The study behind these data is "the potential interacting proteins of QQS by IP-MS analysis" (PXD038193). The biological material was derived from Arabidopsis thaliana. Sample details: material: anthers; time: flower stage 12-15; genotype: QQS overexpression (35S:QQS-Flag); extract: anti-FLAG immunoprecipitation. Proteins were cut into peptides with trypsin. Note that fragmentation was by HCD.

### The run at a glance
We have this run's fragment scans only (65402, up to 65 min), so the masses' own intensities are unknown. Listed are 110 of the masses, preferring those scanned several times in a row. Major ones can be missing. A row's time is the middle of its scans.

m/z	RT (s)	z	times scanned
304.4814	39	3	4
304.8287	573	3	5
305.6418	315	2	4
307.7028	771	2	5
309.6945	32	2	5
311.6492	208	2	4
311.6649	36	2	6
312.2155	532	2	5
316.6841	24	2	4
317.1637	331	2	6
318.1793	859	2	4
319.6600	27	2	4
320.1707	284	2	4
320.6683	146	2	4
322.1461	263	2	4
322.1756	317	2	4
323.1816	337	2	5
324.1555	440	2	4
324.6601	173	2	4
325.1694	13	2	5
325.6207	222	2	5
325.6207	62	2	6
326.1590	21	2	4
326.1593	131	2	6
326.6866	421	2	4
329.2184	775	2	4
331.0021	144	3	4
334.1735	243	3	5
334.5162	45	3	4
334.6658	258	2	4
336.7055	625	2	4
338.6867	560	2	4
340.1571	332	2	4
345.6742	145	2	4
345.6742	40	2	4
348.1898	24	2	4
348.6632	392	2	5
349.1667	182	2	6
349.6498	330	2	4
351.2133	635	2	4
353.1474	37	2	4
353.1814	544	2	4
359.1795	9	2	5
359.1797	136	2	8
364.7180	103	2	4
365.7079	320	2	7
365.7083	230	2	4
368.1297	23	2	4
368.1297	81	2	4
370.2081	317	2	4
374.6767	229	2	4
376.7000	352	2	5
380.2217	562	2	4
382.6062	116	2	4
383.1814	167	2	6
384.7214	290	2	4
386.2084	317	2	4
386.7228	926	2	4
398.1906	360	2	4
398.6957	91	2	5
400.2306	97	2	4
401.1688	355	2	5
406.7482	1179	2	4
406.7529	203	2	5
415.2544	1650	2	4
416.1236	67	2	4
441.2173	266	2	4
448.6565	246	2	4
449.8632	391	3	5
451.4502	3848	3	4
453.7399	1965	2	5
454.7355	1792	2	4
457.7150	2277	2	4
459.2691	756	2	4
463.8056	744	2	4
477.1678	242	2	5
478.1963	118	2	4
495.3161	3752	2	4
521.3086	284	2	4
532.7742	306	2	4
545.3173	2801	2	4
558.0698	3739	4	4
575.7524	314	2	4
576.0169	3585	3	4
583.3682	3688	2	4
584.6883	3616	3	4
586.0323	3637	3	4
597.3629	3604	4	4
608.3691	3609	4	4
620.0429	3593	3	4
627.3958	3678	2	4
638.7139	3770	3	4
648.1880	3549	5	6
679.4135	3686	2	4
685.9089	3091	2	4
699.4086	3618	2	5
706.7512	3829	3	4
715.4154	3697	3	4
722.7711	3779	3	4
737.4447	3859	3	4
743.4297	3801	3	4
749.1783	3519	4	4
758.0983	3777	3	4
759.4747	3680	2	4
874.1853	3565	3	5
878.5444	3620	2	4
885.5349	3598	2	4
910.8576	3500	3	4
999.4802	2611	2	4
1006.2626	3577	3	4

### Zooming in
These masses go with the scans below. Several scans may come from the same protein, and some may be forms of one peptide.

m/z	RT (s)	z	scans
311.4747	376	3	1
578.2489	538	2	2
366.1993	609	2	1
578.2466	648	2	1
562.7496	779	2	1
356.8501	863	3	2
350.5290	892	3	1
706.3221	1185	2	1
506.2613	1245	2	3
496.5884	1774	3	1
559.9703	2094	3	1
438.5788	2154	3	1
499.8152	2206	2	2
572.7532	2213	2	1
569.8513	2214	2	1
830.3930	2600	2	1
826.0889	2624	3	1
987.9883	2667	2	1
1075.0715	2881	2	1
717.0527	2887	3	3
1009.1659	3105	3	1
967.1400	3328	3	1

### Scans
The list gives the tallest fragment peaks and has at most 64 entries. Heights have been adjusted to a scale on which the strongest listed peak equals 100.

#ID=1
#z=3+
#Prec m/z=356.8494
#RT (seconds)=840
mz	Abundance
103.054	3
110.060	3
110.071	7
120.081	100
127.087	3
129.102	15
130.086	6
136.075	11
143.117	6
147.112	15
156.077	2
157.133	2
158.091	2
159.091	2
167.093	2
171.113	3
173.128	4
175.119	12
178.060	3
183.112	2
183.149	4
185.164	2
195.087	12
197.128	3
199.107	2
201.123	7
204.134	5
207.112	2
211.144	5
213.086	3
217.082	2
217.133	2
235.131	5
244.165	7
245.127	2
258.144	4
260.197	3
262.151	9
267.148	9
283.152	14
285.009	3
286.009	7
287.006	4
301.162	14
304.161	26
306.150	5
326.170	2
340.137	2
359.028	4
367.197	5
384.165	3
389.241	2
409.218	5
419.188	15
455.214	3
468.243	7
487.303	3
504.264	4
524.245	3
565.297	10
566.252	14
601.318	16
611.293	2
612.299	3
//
Putative peptide: KESLSDFSR (98%)
From: Protease Do-like 2, chloroplastic (DEGP2, O82261)
Fragment assignments:
y1 175.119
y2 262.151
y3 409.218
y4 524.245
b2 258.144
y1-NH3 158.091
y2-NH3 245.127
imm. F 120.081

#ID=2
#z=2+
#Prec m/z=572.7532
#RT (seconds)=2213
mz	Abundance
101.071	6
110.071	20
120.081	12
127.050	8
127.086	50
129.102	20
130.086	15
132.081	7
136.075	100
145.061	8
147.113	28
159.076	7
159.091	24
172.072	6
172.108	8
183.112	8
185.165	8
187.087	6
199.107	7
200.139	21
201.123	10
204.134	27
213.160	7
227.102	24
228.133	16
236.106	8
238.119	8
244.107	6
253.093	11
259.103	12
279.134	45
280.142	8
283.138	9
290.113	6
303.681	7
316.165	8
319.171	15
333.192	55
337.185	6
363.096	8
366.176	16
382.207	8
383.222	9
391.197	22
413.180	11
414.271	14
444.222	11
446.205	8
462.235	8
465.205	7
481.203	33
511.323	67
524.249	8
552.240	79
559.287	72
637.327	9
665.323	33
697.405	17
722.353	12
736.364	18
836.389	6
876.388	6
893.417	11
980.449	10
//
Putative peptide: no peptide assigned

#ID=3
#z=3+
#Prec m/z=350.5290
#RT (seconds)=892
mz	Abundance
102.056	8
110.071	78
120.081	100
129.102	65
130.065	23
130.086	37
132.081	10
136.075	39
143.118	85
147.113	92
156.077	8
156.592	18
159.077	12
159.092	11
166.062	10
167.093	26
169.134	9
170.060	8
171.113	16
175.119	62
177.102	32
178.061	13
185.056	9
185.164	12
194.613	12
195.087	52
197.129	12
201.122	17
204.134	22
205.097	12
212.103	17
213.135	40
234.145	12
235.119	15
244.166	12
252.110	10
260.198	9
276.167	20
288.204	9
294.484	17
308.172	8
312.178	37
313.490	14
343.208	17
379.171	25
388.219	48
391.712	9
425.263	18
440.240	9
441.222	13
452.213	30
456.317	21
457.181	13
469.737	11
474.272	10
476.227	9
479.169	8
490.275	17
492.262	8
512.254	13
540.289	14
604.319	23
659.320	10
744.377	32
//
Putative peptide: GLPSGHIPGSK (99%)
From: Thiosulfate/3-mercaptopyruvate sulfurtransferase 2 (STR2, Q24JL3)
Fragment assignments:
y1 147.113
y2 234.145
y4 388.219
y4^2+ 194.613
y8^2+ 391.712
y9^2+ 440.240
b2 171.113
y1-H2O 129.102
y1-NH3 130.086
a2 143.118
internal PSGH 379.171
imm. H 110.071
Likely co-fragmented peptide: IGHGFDLHR/3 at m/z 351.19, with y1 175.119, b3 308.172, y2 312.178, y3 425.263, y4 540.289, y6 744.377

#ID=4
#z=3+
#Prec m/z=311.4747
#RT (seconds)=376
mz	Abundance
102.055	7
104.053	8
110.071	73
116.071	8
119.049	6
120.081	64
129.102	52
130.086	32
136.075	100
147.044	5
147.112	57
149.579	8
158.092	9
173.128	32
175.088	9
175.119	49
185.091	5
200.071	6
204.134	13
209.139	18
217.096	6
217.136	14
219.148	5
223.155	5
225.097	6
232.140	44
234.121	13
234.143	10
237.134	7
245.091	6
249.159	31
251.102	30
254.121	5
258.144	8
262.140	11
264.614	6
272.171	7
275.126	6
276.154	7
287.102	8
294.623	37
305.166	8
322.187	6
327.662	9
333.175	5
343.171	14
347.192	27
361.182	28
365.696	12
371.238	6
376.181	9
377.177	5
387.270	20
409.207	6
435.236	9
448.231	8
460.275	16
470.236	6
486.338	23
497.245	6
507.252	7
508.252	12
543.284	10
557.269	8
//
Putative peptide: DYPSHADK (99%)
From: Coatomer subunit beta'-2 (At1g52360, Q9C827)
Fragment assignments:
y1 147.112
y2 262.140
y3 333.175
y4 470.236
y5 557.269
y6^2+ 327.662
y1-H2O 129.102
y1-NH3 130.086
a2 251.102
imm. H 110.071
imm. Y 136.075

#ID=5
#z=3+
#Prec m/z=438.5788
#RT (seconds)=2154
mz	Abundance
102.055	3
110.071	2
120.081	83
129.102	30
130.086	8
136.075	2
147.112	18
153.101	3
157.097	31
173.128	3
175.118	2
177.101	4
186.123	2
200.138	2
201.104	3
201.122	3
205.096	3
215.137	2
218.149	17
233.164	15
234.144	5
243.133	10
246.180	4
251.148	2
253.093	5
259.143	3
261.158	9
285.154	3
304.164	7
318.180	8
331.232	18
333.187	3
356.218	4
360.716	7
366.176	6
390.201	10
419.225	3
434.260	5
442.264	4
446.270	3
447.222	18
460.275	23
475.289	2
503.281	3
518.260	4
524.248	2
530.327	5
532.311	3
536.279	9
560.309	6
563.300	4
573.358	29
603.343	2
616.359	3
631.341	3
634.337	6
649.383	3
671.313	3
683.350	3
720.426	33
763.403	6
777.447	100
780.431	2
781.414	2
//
Putative peptide: IHDASFLNAVVK (99%)
From: Protease Do-like 2, chloroplastic (DEGP2, O82261)
Fragment assignments:
y1 147.112
y2 246.180
y3^2+ 173.128
y5 530.327
b2 251.148
b3 366.176
b5 524.248
b6 671.313
y1-H2O 129.102
y1-NH3 130.086
internal NAV 285.154
internal ASFL 419.225
imm. H 110.071
imm. F 120.081
Likely co-fragmented peptide: DHLAVFAESLSK/3 at m/z 439.57, with y2 234.144, b2 253.093, y4 434.260, b5 536.279, y5 563.300, y6 634.337, b6 683.350

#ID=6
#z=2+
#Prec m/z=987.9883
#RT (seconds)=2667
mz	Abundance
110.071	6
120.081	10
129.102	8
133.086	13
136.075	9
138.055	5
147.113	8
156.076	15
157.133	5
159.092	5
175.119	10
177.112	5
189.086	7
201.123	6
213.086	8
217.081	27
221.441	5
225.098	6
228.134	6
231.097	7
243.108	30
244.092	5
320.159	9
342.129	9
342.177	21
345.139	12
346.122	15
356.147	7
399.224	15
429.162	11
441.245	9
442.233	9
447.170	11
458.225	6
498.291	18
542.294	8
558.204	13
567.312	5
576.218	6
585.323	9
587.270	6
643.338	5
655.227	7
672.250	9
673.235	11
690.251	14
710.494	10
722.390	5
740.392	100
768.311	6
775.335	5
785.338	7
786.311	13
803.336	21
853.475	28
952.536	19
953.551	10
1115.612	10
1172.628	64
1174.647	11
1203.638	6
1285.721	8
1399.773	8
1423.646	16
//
Putative peptide: SEETENIGYVIPTTVVSH (99%)
From: Protease Do-like 2, chloroplastic (DEGP2, O82261)
Fragment assignments:
y1 156.076
y2 243.108
y3 342.177
y4 441.245
y5 542.294
y6 643.338
y7 740.392
y8 853.475
y9 952.536
y10 1115.612
y11 1172.628
y12 1285.721
y13 1399.773
b2 217.081
b3 346.122
b4 447.170
b5 576.218
b6 690.251
b7 803.336
y2-H2O 225.098
y7-H2O 722.390
b4-H2O 429.162
b5-H2O 558.204
b6-H2O 672.250
b6-NH3 673.235
b7-H2O 785.338
b7-NH3 786.311
a2 189.086
internal TV 201.123
internal ET-H2O 213.086
internal NI 228.134
internal ET 231.097
internal EN 244.092
internal GYV 320.159
internal TEN 345.139
internal PTTV 399.224
internal TENI 458.225
internal PTTVV 498.291
internal PTTVVS 585.323
imm. H 110.071
imm. Y 136.075

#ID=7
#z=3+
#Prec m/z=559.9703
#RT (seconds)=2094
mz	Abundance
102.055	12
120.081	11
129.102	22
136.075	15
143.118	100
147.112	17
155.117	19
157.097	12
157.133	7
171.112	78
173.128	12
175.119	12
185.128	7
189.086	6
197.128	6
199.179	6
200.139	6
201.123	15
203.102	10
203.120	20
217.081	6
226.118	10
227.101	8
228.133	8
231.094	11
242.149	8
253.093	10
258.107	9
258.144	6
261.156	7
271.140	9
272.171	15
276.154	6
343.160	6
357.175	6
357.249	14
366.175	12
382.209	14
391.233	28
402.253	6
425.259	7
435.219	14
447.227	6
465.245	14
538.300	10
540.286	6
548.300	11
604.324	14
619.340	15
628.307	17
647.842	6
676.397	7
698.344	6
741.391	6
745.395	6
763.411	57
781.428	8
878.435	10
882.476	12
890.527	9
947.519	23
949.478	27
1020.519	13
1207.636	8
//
Putative peptide: VGNLSPEVTQLDLHR (99%)
From: Oligouridylate-binding protein 1A (UBP1A, Q9SYG4)
Fragment assignments:
y1 175.119
y3 425.259
y4 540.286
y6 781.428
y7 882.476
y10 1207.636
y10^2+ 604.324
y11^2+ 647.842
b2 157.097
b3 271.140
y6-H2O 763.411
y6-H2O^2+ 382.209
a2 129.102
internal QLD 357.175
internal DLH 366.175
imm. E 102.055

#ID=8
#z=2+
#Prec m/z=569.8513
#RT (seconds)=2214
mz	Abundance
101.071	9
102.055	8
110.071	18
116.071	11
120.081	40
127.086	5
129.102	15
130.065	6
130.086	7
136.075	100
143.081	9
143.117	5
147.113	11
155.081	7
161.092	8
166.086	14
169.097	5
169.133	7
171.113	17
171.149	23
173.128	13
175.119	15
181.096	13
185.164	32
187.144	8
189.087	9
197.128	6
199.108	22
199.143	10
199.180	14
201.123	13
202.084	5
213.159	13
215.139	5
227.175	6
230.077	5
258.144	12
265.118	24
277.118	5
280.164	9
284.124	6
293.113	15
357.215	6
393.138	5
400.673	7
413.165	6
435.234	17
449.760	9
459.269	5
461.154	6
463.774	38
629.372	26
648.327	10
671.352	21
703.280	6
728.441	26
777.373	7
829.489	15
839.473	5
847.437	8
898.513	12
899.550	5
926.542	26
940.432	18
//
Putative peptide: IVPTVGLNIGR (99%)
From: GTP-binding protein-like (Q8LE31)
Fragment assignments:
y1 175.119
y4 459.269
y6 629.372
y7 728.441
y8 829.489
y9 926.542
y9^2+ 463.774
b2 213.159
a2 185.164
internal TVG 258.144

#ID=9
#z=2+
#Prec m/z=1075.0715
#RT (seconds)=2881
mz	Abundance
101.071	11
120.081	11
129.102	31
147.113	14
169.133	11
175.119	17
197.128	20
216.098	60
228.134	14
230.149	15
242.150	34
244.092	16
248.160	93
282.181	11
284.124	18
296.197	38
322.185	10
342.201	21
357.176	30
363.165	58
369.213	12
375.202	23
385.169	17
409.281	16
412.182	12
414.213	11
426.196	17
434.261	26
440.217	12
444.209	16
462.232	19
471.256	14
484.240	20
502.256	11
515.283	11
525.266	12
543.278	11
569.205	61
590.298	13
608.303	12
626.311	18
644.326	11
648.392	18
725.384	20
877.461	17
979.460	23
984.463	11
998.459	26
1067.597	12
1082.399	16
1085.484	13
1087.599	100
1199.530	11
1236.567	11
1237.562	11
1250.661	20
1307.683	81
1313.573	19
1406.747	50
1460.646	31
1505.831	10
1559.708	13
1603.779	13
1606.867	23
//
Putative peptide: LQDSVTVVGYPLGGDTISVTK (99%)
From: Protease Do-like 2, chloroplastic (DEGP2, O82261)
Fragment assignments:
y1 147.113
y2 248.160
y4 434.261
y6 648.392
y9 877.461
y11 1087.599
y12 1250.661
y13 1307.683
y14 1406.747
y15 1505.831
y16 1606.867
b2 242.150
b3 357.176
b4 444.209
b5 543.278
b6 644.326
y1-H2O 129.102
y2-H2O 230.149
b4-H2O 426.196
b5-H2O 525.266
b6-H2O 626.311
b7-H2O 725.384
a5 515.283
internal LGG 228.134
internal QD 244.092
internal PLGGD 440.217
imm. Q 101.071
Likely co-fragmented peptide: SQFVQVFNNSPDETAYFR/2 at m/z 1075.00, with y1 175.119, b2 216.098, y2 322.185, b3 363.165, b4 462.232, y8 998.459, y9 1085.484, y10 1199.530, y11 1313.573, y12 1460.646, y13 1559.708

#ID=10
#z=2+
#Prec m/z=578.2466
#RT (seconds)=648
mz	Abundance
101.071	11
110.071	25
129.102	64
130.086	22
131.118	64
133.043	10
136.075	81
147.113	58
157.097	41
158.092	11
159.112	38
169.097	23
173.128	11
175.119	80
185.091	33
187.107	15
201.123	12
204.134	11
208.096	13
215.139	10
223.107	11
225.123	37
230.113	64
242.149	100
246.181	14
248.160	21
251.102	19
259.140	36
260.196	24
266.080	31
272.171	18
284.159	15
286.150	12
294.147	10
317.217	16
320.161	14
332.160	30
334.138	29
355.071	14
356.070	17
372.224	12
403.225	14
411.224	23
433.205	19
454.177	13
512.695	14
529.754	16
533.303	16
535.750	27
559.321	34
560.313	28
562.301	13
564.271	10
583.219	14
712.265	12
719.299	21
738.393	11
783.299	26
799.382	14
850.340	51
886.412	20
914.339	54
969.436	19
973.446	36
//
Putative peptide: LQMAEEC(+57.02)M(+15.99)K (99%)
From: Coatomer subunit beta'-2 (At1g52360, Q9C827)
Fragment assignments:
y1 147.113
y2 294.147
y3 454.177
y4 583.219
y5 712.265
y6 783.299
y7 914.339
b2 242.149
y1-H2O 129.102
y1-NH3 130.086
y6-CH4SO 719.299
y7-CH4SO 850.340
y8-H2O^2+ 512.695
b2-NH3 225.123
imm. Q 101.071
imm. C(cam) 133.043

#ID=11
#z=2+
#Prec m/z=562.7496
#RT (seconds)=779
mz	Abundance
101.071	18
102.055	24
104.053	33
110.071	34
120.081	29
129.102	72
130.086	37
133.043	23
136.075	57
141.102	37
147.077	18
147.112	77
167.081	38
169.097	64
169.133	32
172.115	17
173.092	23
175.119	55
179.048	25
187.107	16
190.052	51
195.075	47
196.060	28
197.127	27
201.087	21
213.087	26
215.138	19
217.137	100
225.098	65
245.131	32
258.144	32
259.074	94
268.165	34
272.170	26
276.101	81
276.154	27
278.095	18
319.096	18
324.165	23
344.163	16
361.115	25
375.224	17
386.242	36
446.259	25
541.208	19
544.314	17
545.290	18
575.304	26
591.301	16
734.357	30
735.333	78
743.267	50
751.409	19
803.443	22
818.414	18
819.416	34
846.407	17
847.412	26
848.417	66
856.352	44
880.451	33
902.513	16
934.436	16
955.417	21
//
Putative peptide: EM(+15.99)IC(+57.02)EAVEK (99%)
From: AT3G11930 protein (At3g11930, B9DG73)
Fragment assignments:
y1 147.112
y2 276.154
y3 375.224
y4 446.259
y5 575.304
y6 735.333
y7 848.417
y1-H2O 129.102
y1-NH3 130.086
y2-H2O 258.144
b2-CH4SO 213.087
b2-H2O 259.074
a1 102.055
internal C(+57.02)EA 361.115
imm. M 104.053
imm. C(cam) 133.043

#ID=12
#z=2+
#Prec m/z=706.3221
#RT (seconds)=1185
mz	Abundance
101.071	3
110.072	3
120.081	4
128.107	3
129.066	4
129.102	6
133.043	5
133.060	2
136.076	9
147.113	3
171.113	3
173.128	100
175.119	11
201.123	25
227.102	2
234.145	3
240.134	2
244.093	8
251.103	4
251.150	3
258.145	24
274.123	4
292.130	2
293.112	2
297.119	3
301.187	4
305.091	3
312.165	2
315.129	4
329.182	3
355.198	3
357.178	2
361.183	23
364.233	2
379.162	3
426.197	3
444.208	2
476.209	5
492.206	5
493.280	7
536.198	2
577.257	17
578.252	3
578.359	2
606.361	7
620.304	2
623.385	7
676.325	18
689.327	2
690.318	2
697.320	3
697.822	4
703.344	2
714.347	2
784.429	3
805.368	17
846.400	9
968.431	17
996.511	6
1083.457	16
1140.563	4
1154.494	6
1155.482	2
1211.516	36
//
Putative peptide: SIGADYEVTDGER (99%)
From: Coatomer subunit beta'-2 (At1g52360, Q9C827)
Fragment assignments:
y1 175.119
y3 361.183
y4 476.209
y5 577.257
y6 676.325
y7 805.368
y8 968.431
y9 1083.457
y10 1154.494
y11 1211.516
b2 201.123
b3 258.145
b4 329.182
b5 444.208
b3-H2O 240.134
b5-H2O 426.197
a2 173.128
a4 301.187
precursor-H2O^2+ 697.320
internal GA-CO 101.071
internal GA 129.066
internal IG 171.113
internal GAD 244.093
internal YE 293.112
internal IGAD 357.178
imm. Y 136.076
precursor-H2O^2+ iso1 697.822

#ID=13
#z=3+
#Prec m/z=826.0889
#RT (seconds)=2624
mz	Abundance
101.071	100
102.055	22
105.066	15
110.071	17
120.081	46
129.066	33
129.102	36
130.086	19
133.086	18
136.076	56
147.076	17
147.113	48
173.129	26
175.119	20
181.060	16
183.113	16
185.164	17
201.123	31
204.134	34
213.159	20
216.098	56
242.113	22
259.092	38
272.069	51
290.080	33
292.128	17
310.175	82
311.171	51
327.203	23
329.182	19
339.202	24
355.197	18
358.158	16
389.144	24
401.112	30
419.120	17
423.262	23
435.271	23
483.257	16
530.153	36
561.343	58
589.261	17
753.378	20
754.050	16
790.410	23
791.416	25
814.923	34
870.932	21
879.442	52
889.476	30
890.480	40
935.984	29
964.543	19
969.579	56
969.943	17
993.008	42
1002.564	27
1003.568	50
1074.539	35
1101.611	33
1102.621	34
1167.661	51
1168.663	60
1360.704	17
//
Putative peptide: ISQYNLENQEGVHNLSNIIYK (99%)
From: NADP-dependent alkenal double bond reductase P2 (P2, Q39173) (or a close relative)
Fragment assignments:
y1 147.113
y2 310.175
y3 423.262
y8 964.543
y9 1101.611
y14^2+ 814.923
y15^2+ 879.442
y16^2+ 935.984
y17^2+ 993.008
y18^2+ 1074.539
b2 201.123
b3 329.182
y1-H2O 129.102
y1-NH3 130.086
y2-NH3^2+ 147.076
y15-NH3^2+ 870.932
b2-H2O 183.113
b3-H2O 311.171
b5-NH3 589.261
a2 173.129
imm. Q 101.071
imm. E 102.055
imm. H 110.071
imm. Y 136.076
y9 iso1 1102.621

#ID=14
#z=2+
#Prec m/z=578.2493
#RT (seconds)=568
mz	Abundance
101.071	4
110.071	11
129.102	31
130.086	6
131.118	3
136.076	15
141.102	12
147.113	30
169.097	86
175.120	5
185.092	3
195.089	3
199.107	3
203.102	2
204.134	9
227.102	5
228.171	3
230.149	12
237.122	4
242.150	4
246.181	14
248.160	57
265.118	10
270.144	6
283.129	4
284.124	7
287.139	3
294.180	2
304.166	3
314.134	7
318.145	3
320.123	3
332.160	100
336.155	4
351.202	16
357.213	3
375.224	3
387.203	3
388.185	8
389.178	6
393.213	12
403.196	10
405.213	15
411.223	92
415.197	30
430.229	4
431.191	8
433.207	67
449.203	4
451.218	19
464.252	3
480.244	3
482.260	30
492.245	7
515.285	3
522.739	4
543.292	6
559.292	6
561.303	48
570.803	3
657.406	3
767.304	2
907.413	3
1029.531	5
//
Putative peptide: LQM(+15.99)AEEC(+57.02)MK (80%)
From: Coatomer subunit beta'-2 (At1g52360, Q9C827), if the peptide is right
Fragment assignments:
y1 147.113
y6 767.304
b2 242.150
b3 389.178
y1-H2O 129.102
y1-NH3 130.086
imm. Q 101.071

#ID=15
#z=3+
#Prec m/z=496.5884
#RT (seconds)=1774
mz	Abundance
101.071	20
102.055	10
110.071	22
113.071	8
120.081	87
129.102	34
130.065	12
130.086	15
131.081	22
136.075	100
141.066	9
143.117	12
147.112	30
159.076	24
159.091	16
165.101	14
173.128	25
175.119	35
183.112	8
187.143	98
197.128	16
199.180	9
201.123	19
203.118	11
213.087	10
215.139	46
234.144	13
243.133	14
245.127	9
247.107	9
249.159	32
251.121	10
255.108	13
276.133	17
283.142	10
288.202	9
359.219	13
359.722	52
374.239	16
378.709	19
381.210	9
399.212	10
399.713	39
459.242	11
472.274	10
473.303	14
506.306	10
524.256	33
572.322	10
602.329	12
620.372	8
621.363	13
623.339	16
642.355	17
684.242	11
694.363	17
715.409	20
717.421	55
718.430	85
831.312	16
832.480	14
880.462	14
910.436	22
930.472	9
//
Putative peptide: TIYSISEGLPHDR (90%)
From: GTP-binding protein-like (Q8LE31)
Fragment assignments:
y1 175.119
y4 524.256
y6 694.363
y8 910.436
b2 215.139
b2-H2O 197.128
a2 187.143
imm. E 102.055
imm. H 110.071
imm. Y 136.075

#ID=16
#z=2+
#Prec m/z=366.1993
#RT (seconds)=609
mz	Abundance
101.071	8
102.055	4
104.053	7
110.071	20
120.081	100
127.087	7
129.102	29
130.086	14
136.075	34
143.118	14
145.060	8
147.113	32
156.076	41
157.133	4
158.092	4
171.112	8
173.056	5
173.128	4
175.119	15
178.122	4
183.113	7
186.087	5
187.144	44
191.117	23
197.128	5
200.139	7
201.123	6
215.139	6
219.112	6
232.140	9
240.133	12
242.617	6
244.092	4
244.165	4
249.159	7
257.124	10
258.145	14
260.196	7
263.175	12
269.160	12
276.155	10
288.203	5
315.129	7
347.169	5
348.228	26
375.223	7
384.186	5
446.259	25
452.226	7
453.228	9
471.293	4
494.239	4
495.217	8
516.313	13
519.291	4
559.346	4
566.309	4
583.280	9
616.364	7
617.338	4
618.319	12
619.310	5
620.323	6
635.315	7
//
Putative peptide: LGDADIK (65%); or LGDPTTK (25%); or GDADLLK (5%)
From: Thiosulfate/3-mercaptopyruvate sulfurtransferase 2 (STR2, Q24JL3), if the peptide is right
Fragment assignments, taking the likeliest candidate:
y1 147.113
y2 260.196
y3 375.223
y4 446.259
b2 171.112
y1-H2O 129.102
y1-NH3 130.086
a2 143.118
a3 258.145

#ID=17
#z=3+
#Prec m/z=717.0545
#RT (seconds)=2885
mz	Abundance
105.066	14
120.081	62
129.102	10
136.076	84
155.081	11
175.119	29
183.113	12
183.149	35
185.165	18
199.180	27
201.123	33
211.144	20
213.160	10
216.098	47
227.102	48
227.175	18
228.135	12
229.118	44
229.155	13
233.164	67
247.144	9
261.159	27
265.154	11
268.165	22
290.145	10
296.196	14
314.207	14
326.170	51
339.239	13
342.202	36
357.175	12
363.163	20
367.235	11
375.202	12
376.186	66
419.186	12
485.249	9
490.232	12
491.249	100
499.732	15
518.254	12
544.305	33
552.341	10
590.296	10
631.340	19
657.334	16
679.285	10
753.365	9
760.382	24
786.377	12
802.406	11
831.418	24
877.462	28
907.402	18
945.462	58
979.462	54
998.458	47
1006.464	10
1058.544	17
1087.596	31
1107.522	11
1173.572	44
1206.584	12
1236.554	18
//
Same neutral mass as scan 9, in a different charge state and at about the same time. Recurring here: scan 9's b3, y9 and y11.
Putative peptide: LQDSVTVVGYPLGGDTISVTK (60%)
From: Protease Do-like 2, chloroplastic (DEGP2, O82261), if the peptide is right
Fragment assignments:
y9 877.462
y11 1087.596
y11^2+ 544.305
b3 357.175
y1-H2O 129.102
imm. Y 136.076
Likely co-fragmented peptide: LLSLVDLASDDSGK/2 at m/z 716.88, with b2 227.175, b3 314.207, y7 679.285, y9 907.402, y10 1006.464, y12 1206.584

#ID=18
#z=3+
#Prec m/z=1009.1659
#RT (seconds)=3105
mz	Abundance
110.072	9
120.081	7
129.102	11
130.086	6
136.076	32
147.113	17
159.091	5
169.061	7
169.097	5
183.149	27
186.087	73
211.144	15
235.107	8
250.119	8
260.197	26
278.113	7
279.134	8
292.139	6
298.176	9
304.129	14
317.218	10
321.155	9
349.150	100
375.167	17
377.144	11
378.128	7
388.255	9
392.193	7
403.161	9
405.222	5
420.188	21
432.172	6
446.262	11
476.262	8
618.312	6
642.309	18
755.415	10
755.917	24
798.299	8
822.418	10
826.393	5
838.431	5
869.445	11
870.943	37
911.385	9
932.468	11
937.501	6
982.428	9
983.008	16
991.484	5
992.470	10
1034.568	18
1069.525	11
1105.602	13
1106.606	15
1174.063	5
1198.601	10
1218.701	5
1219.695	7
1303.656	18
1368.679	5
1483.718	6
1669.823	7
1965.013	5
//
Putative peptide: ANYAPISTNEPVVSVDWLHSNLGDADIK (99%)
From: Thiosulfate/3-mercaptopyruvate sulfurtransferase 2 (STR2, Q24JL3)
Fragment assignments:
y1 147.113
y2 260.197
y4 446.262
y6 618.312
y9 932.468
y10 1069.525
y12 1368.679
y13 1483.718
y15 1669.823
y18 1965.013
y18^2+ 983.008
y22^2+ 1198.601
y24^2+ 1303.656
b2 186.087
b3 349.150
b4 420.188
y1-H2O 129.102
y1-NH3 130.086
b2-NH3 169.061
b4-NH3 403.161
a3 321.155
a4 392.193
internal AP 169.097
internal PI-CO 183.149
internal PI 211.144
internal YA 235.107
internal NY-CO 250.119
internal NY 278.113
internal PIS 298.176
internal STNE 432.172
internal PISTNE 642.309
imm. H 110.072
imm. Y 136.076
imm. W 159.091

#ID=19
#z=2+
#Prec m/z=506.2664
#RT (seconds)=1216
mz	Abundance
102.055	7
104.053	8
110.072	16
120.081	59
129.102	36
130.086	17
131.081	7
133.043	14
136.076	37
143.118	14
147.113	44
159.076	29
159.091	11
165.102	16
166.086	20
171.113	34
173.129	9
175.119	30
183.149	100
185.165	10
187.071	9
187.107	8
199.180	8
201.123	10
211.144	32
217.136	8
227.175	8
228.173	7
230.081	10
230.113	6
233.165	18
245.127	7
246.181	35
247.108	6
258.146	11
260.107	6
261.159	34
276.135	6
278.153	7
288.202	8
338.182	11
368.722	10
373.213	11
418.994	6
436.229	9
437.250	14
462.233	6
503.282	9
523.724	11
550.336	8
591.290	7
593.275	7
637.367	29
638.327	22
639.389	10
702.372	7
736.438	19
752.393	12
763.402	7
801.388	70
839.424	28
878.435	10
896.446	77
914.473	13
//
Putative peptide: PIYGYGVSR (98%)
From: NADP-dependent alkenal double bond reductase P2 (P2, Q39173)
Fragment assignments:
y1 175.119
y6 638.327
y7 801.388
y8 914.473
b2 211.144
y2-NH3 245.127
a2 183.149
imm. Y 136.076

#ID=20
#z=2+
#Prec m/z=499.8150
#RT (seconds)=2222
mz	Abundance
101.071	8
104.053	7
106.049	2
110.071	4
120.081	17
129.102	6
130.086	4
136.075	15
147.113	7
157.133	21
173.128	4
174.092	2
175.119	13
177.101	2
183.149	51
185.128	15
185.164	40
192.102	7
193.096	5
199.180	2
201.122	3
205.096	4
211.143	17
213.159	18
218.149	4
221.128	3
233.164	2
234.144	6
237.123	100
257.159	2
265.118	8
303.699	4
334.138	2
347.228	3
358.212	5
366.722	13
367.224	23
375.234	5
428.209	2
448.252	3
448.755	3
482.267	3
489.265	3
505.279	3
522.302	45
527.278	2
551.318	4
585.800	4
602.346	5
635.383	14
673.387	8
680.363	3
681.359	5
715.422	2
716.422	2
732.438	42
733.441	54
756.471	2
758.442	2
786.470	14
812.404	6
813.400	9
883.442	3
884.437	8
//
Putative peptide: LVLALDQVK (85%)
From: Thiosulfate/3-mercaptopyruvate sulfurtransferase 2 (STR2, Q24JL3)
Fragment assignments:
y1 147.113
y4 489.265
y5 602.346
y6 673.387
y7 786.470
b2 213.159
y1-H2O 129.102
y1-NH3 130.086
a2 185.164
imm. Q 101.071

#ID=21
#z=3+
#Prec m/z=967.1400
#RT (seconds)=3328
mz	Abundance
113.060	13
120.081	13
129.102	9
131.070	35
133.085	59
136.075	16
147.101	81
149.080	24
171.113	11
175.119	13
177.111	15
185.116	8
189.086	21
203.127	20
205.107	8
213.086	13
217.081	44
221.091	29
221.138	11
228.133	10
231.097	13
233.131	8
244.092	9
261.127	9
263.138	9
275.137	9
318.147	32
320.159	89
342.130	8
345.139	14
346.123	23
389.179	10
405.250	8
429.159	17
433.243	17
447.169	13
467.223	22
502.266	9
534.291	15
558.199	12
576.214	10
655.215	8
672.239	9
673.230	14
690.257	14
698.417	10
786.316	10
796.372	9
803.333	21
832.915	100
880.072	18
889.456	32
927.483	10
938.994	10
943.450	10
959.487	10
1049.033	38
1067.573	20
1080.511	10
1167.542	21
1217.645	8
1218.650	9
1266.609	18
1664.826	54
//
Relative to scan 6, the neutral mass is about 924.44 Da heavier. Shared peaks include scan 6's b2, b3, b4, b5, b6 and b7. Moved by the same mass: scan 6's y1 to 1080.511 (y8 here), y2 to 1167.542 (y9 here), y3 to 1266.609 (y10 here), y7 to 1664.826 (y14 here).
Putative peptide: SEETENIGYVIPTTVVSHFLTDYER (99%)
From: Protease Do-like 2, chloroplastic (DEGP2, O82261)
Fragment assignments:
y1 175.119
y3 467.223
y7 943.450
y8 1080.511
y9 1167.542
y10 1266.609
y14 1664.826
y14^2+ 832.915
y15^2+ 889.456
y16^2+ 938.994
y18^2+ 1049.033
b2 217.081
b3 346.123
b4 447.169
b5 576.214
b6 690.257
b7 803.333
b4-H2O 429.159
b5-H2O 558.199
b6-H2O 672.239
b6-NH3 673.230
b7-NH3 786.316
a2 189.086
internal IG 171.113
internal ET-H2O 213.086
internal GY 221.091
internal NI 228.133
internal ET 231.097
internal EN 244.092
internal YV 263.138
internal GYV 320.159
internal TEN 345.139
internal IGYV 433.243
imm. F 120.081
imm. Y 136.075

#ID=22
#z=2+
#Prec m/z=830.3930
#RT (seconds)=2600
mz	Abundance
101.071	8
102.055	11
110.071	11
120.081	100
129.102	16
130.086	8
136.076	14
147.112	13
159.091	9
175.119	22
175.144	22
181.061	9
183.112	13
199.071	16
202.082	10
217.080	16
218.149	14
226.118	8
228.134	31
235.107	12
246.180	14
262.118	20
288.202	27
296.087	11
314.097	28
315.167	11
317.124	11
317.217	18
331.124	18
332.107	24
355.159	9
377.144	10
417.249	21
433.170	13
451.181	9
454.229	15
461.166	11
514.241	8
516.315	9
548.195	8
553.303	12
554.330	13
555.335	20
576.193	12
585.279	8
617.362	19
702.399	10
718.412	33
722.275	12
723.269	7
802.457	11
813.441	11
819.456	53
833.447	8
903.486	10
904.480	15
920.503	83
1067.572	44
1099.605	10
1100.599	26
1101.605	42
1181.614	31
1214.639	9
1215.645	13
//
Putative peptide: ESDFNFTTTTVELR (99%)
From: NADP-dependent alkenal double bond reductase P2 (P2, Q39173)
Fragment assignments:
y1 175.119
y2 288.202
y3 417.249
y4 516.315
y5 617.362
y6 718.412
y7 819.456
y8 920.503
y9 1067.572
y10 1181.614
b2 217.080
b3 332.107
y8-NH3 903.486
b2-H2O 199.071
b3-H2O 314.097
b4-H2O 461.166
b5-NH3 576.193
b6-H2O 722.275
b6-NH3 723.269
a1 102.055
internal FN 262.118
internal DFN 377.144
imm. F 120.081

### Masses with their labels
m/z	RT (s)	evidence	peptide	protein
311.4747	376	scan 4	DYPSHADK	At1g52360
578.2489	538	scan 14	LQM(+15.99)AEEC(+57.02)MK (uncertain)	At1g52360, if the peptide is right
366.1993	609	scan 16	LGDADIK (uncertain)	STR2, if the peptide is right
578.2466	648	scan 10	LQMAEEC(+57.02)M(+15.99)K	At1g52360
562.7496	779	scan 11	EM(+15.99)IC(+57.02)EAVEK	AT3G11930 protein (B9DG73)
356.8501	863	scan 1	KESLSDFSR	DEGP2
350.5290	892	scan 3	GLPSGHIPGSK	STR2
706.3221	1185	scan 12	SIGADYEVTDGER	At1g52360
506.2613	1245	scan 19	PIYGYGVSR	P2
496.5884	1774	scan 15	TIYSISEGLPHDR	GTP-binding protein-like (Q8LE31)
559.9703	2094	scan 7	VGNLSPEVTQLDLHR	UBP1A
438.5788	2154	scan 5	IHDASFLNAVVK	DEGP2
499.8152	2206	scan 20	LVLALDQVK	STR2
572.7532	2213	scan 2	unassigned	-
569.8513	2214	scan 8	IVPTVGLNIGR	GTP-binding protein-like (Q8LE31)
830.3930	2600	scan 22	ESDFNFTTTTVELR	P2
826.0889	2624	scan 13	ISQYNLENQEGVHNLSNIIYK	P2 (or a close relative)
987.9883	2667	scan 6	SEETENIGYVIPTTVVSH	DEGP2
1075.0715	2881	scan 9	LQDSVTVVGYPLGGDTISVTK	DEGP2
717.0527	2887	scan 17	LQDSVTVVGYPLGGDTISVTK (uncertain)	DEGP2, if the peptide is right
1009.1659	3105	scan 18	ANYAPISTNEPVVSVDWLHSNLGDADIK	STR2
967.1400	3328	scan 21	SEETENIGYVIPTTVVSHFLTDYER	DEGP2

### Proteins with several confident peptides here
- Scans 1, 5, 6, 9 and 21: 5 peptides of Protease Do-like 2, chloroplastic (DEGP2, O82261). These scans cover residues 92-100, 109-120, 216-236 and 289-313 of its 607 residues. Scan 17 may belong here too.
- Scans 3, 18 and 20: 3 peptides of Thiosulfate/3-mercaptopyruvate sulfurtransferase 2 (STR2, Q24JL3). These scans cover residues 34-61, 212-220 and 249-259 of its 342 residues. Scan 16 may belong here too.
- Scans 4, 10 and 12: 3 peptides of Coatomer subunit beta'-2 (At1g52360, Q9C827). These scans cover residues 329-341, 684-692 and 824-831 of its 926 residues. Scan 14 may belong here too.
- Scans 8 and 15: 2 peptides of GTP-binding protein-like (Q8LE31). These scans cover residues 39-62 of its 205 residues.
- Scans 13, 19 and 22: 3 peptides of NADP-dependent alkenal double bond reductase P2 (P2, Q39173). These scans cover residues 19-32, 75-83 and 255-275 of its 343 residues. 1 of the peptides could also come from a close relative.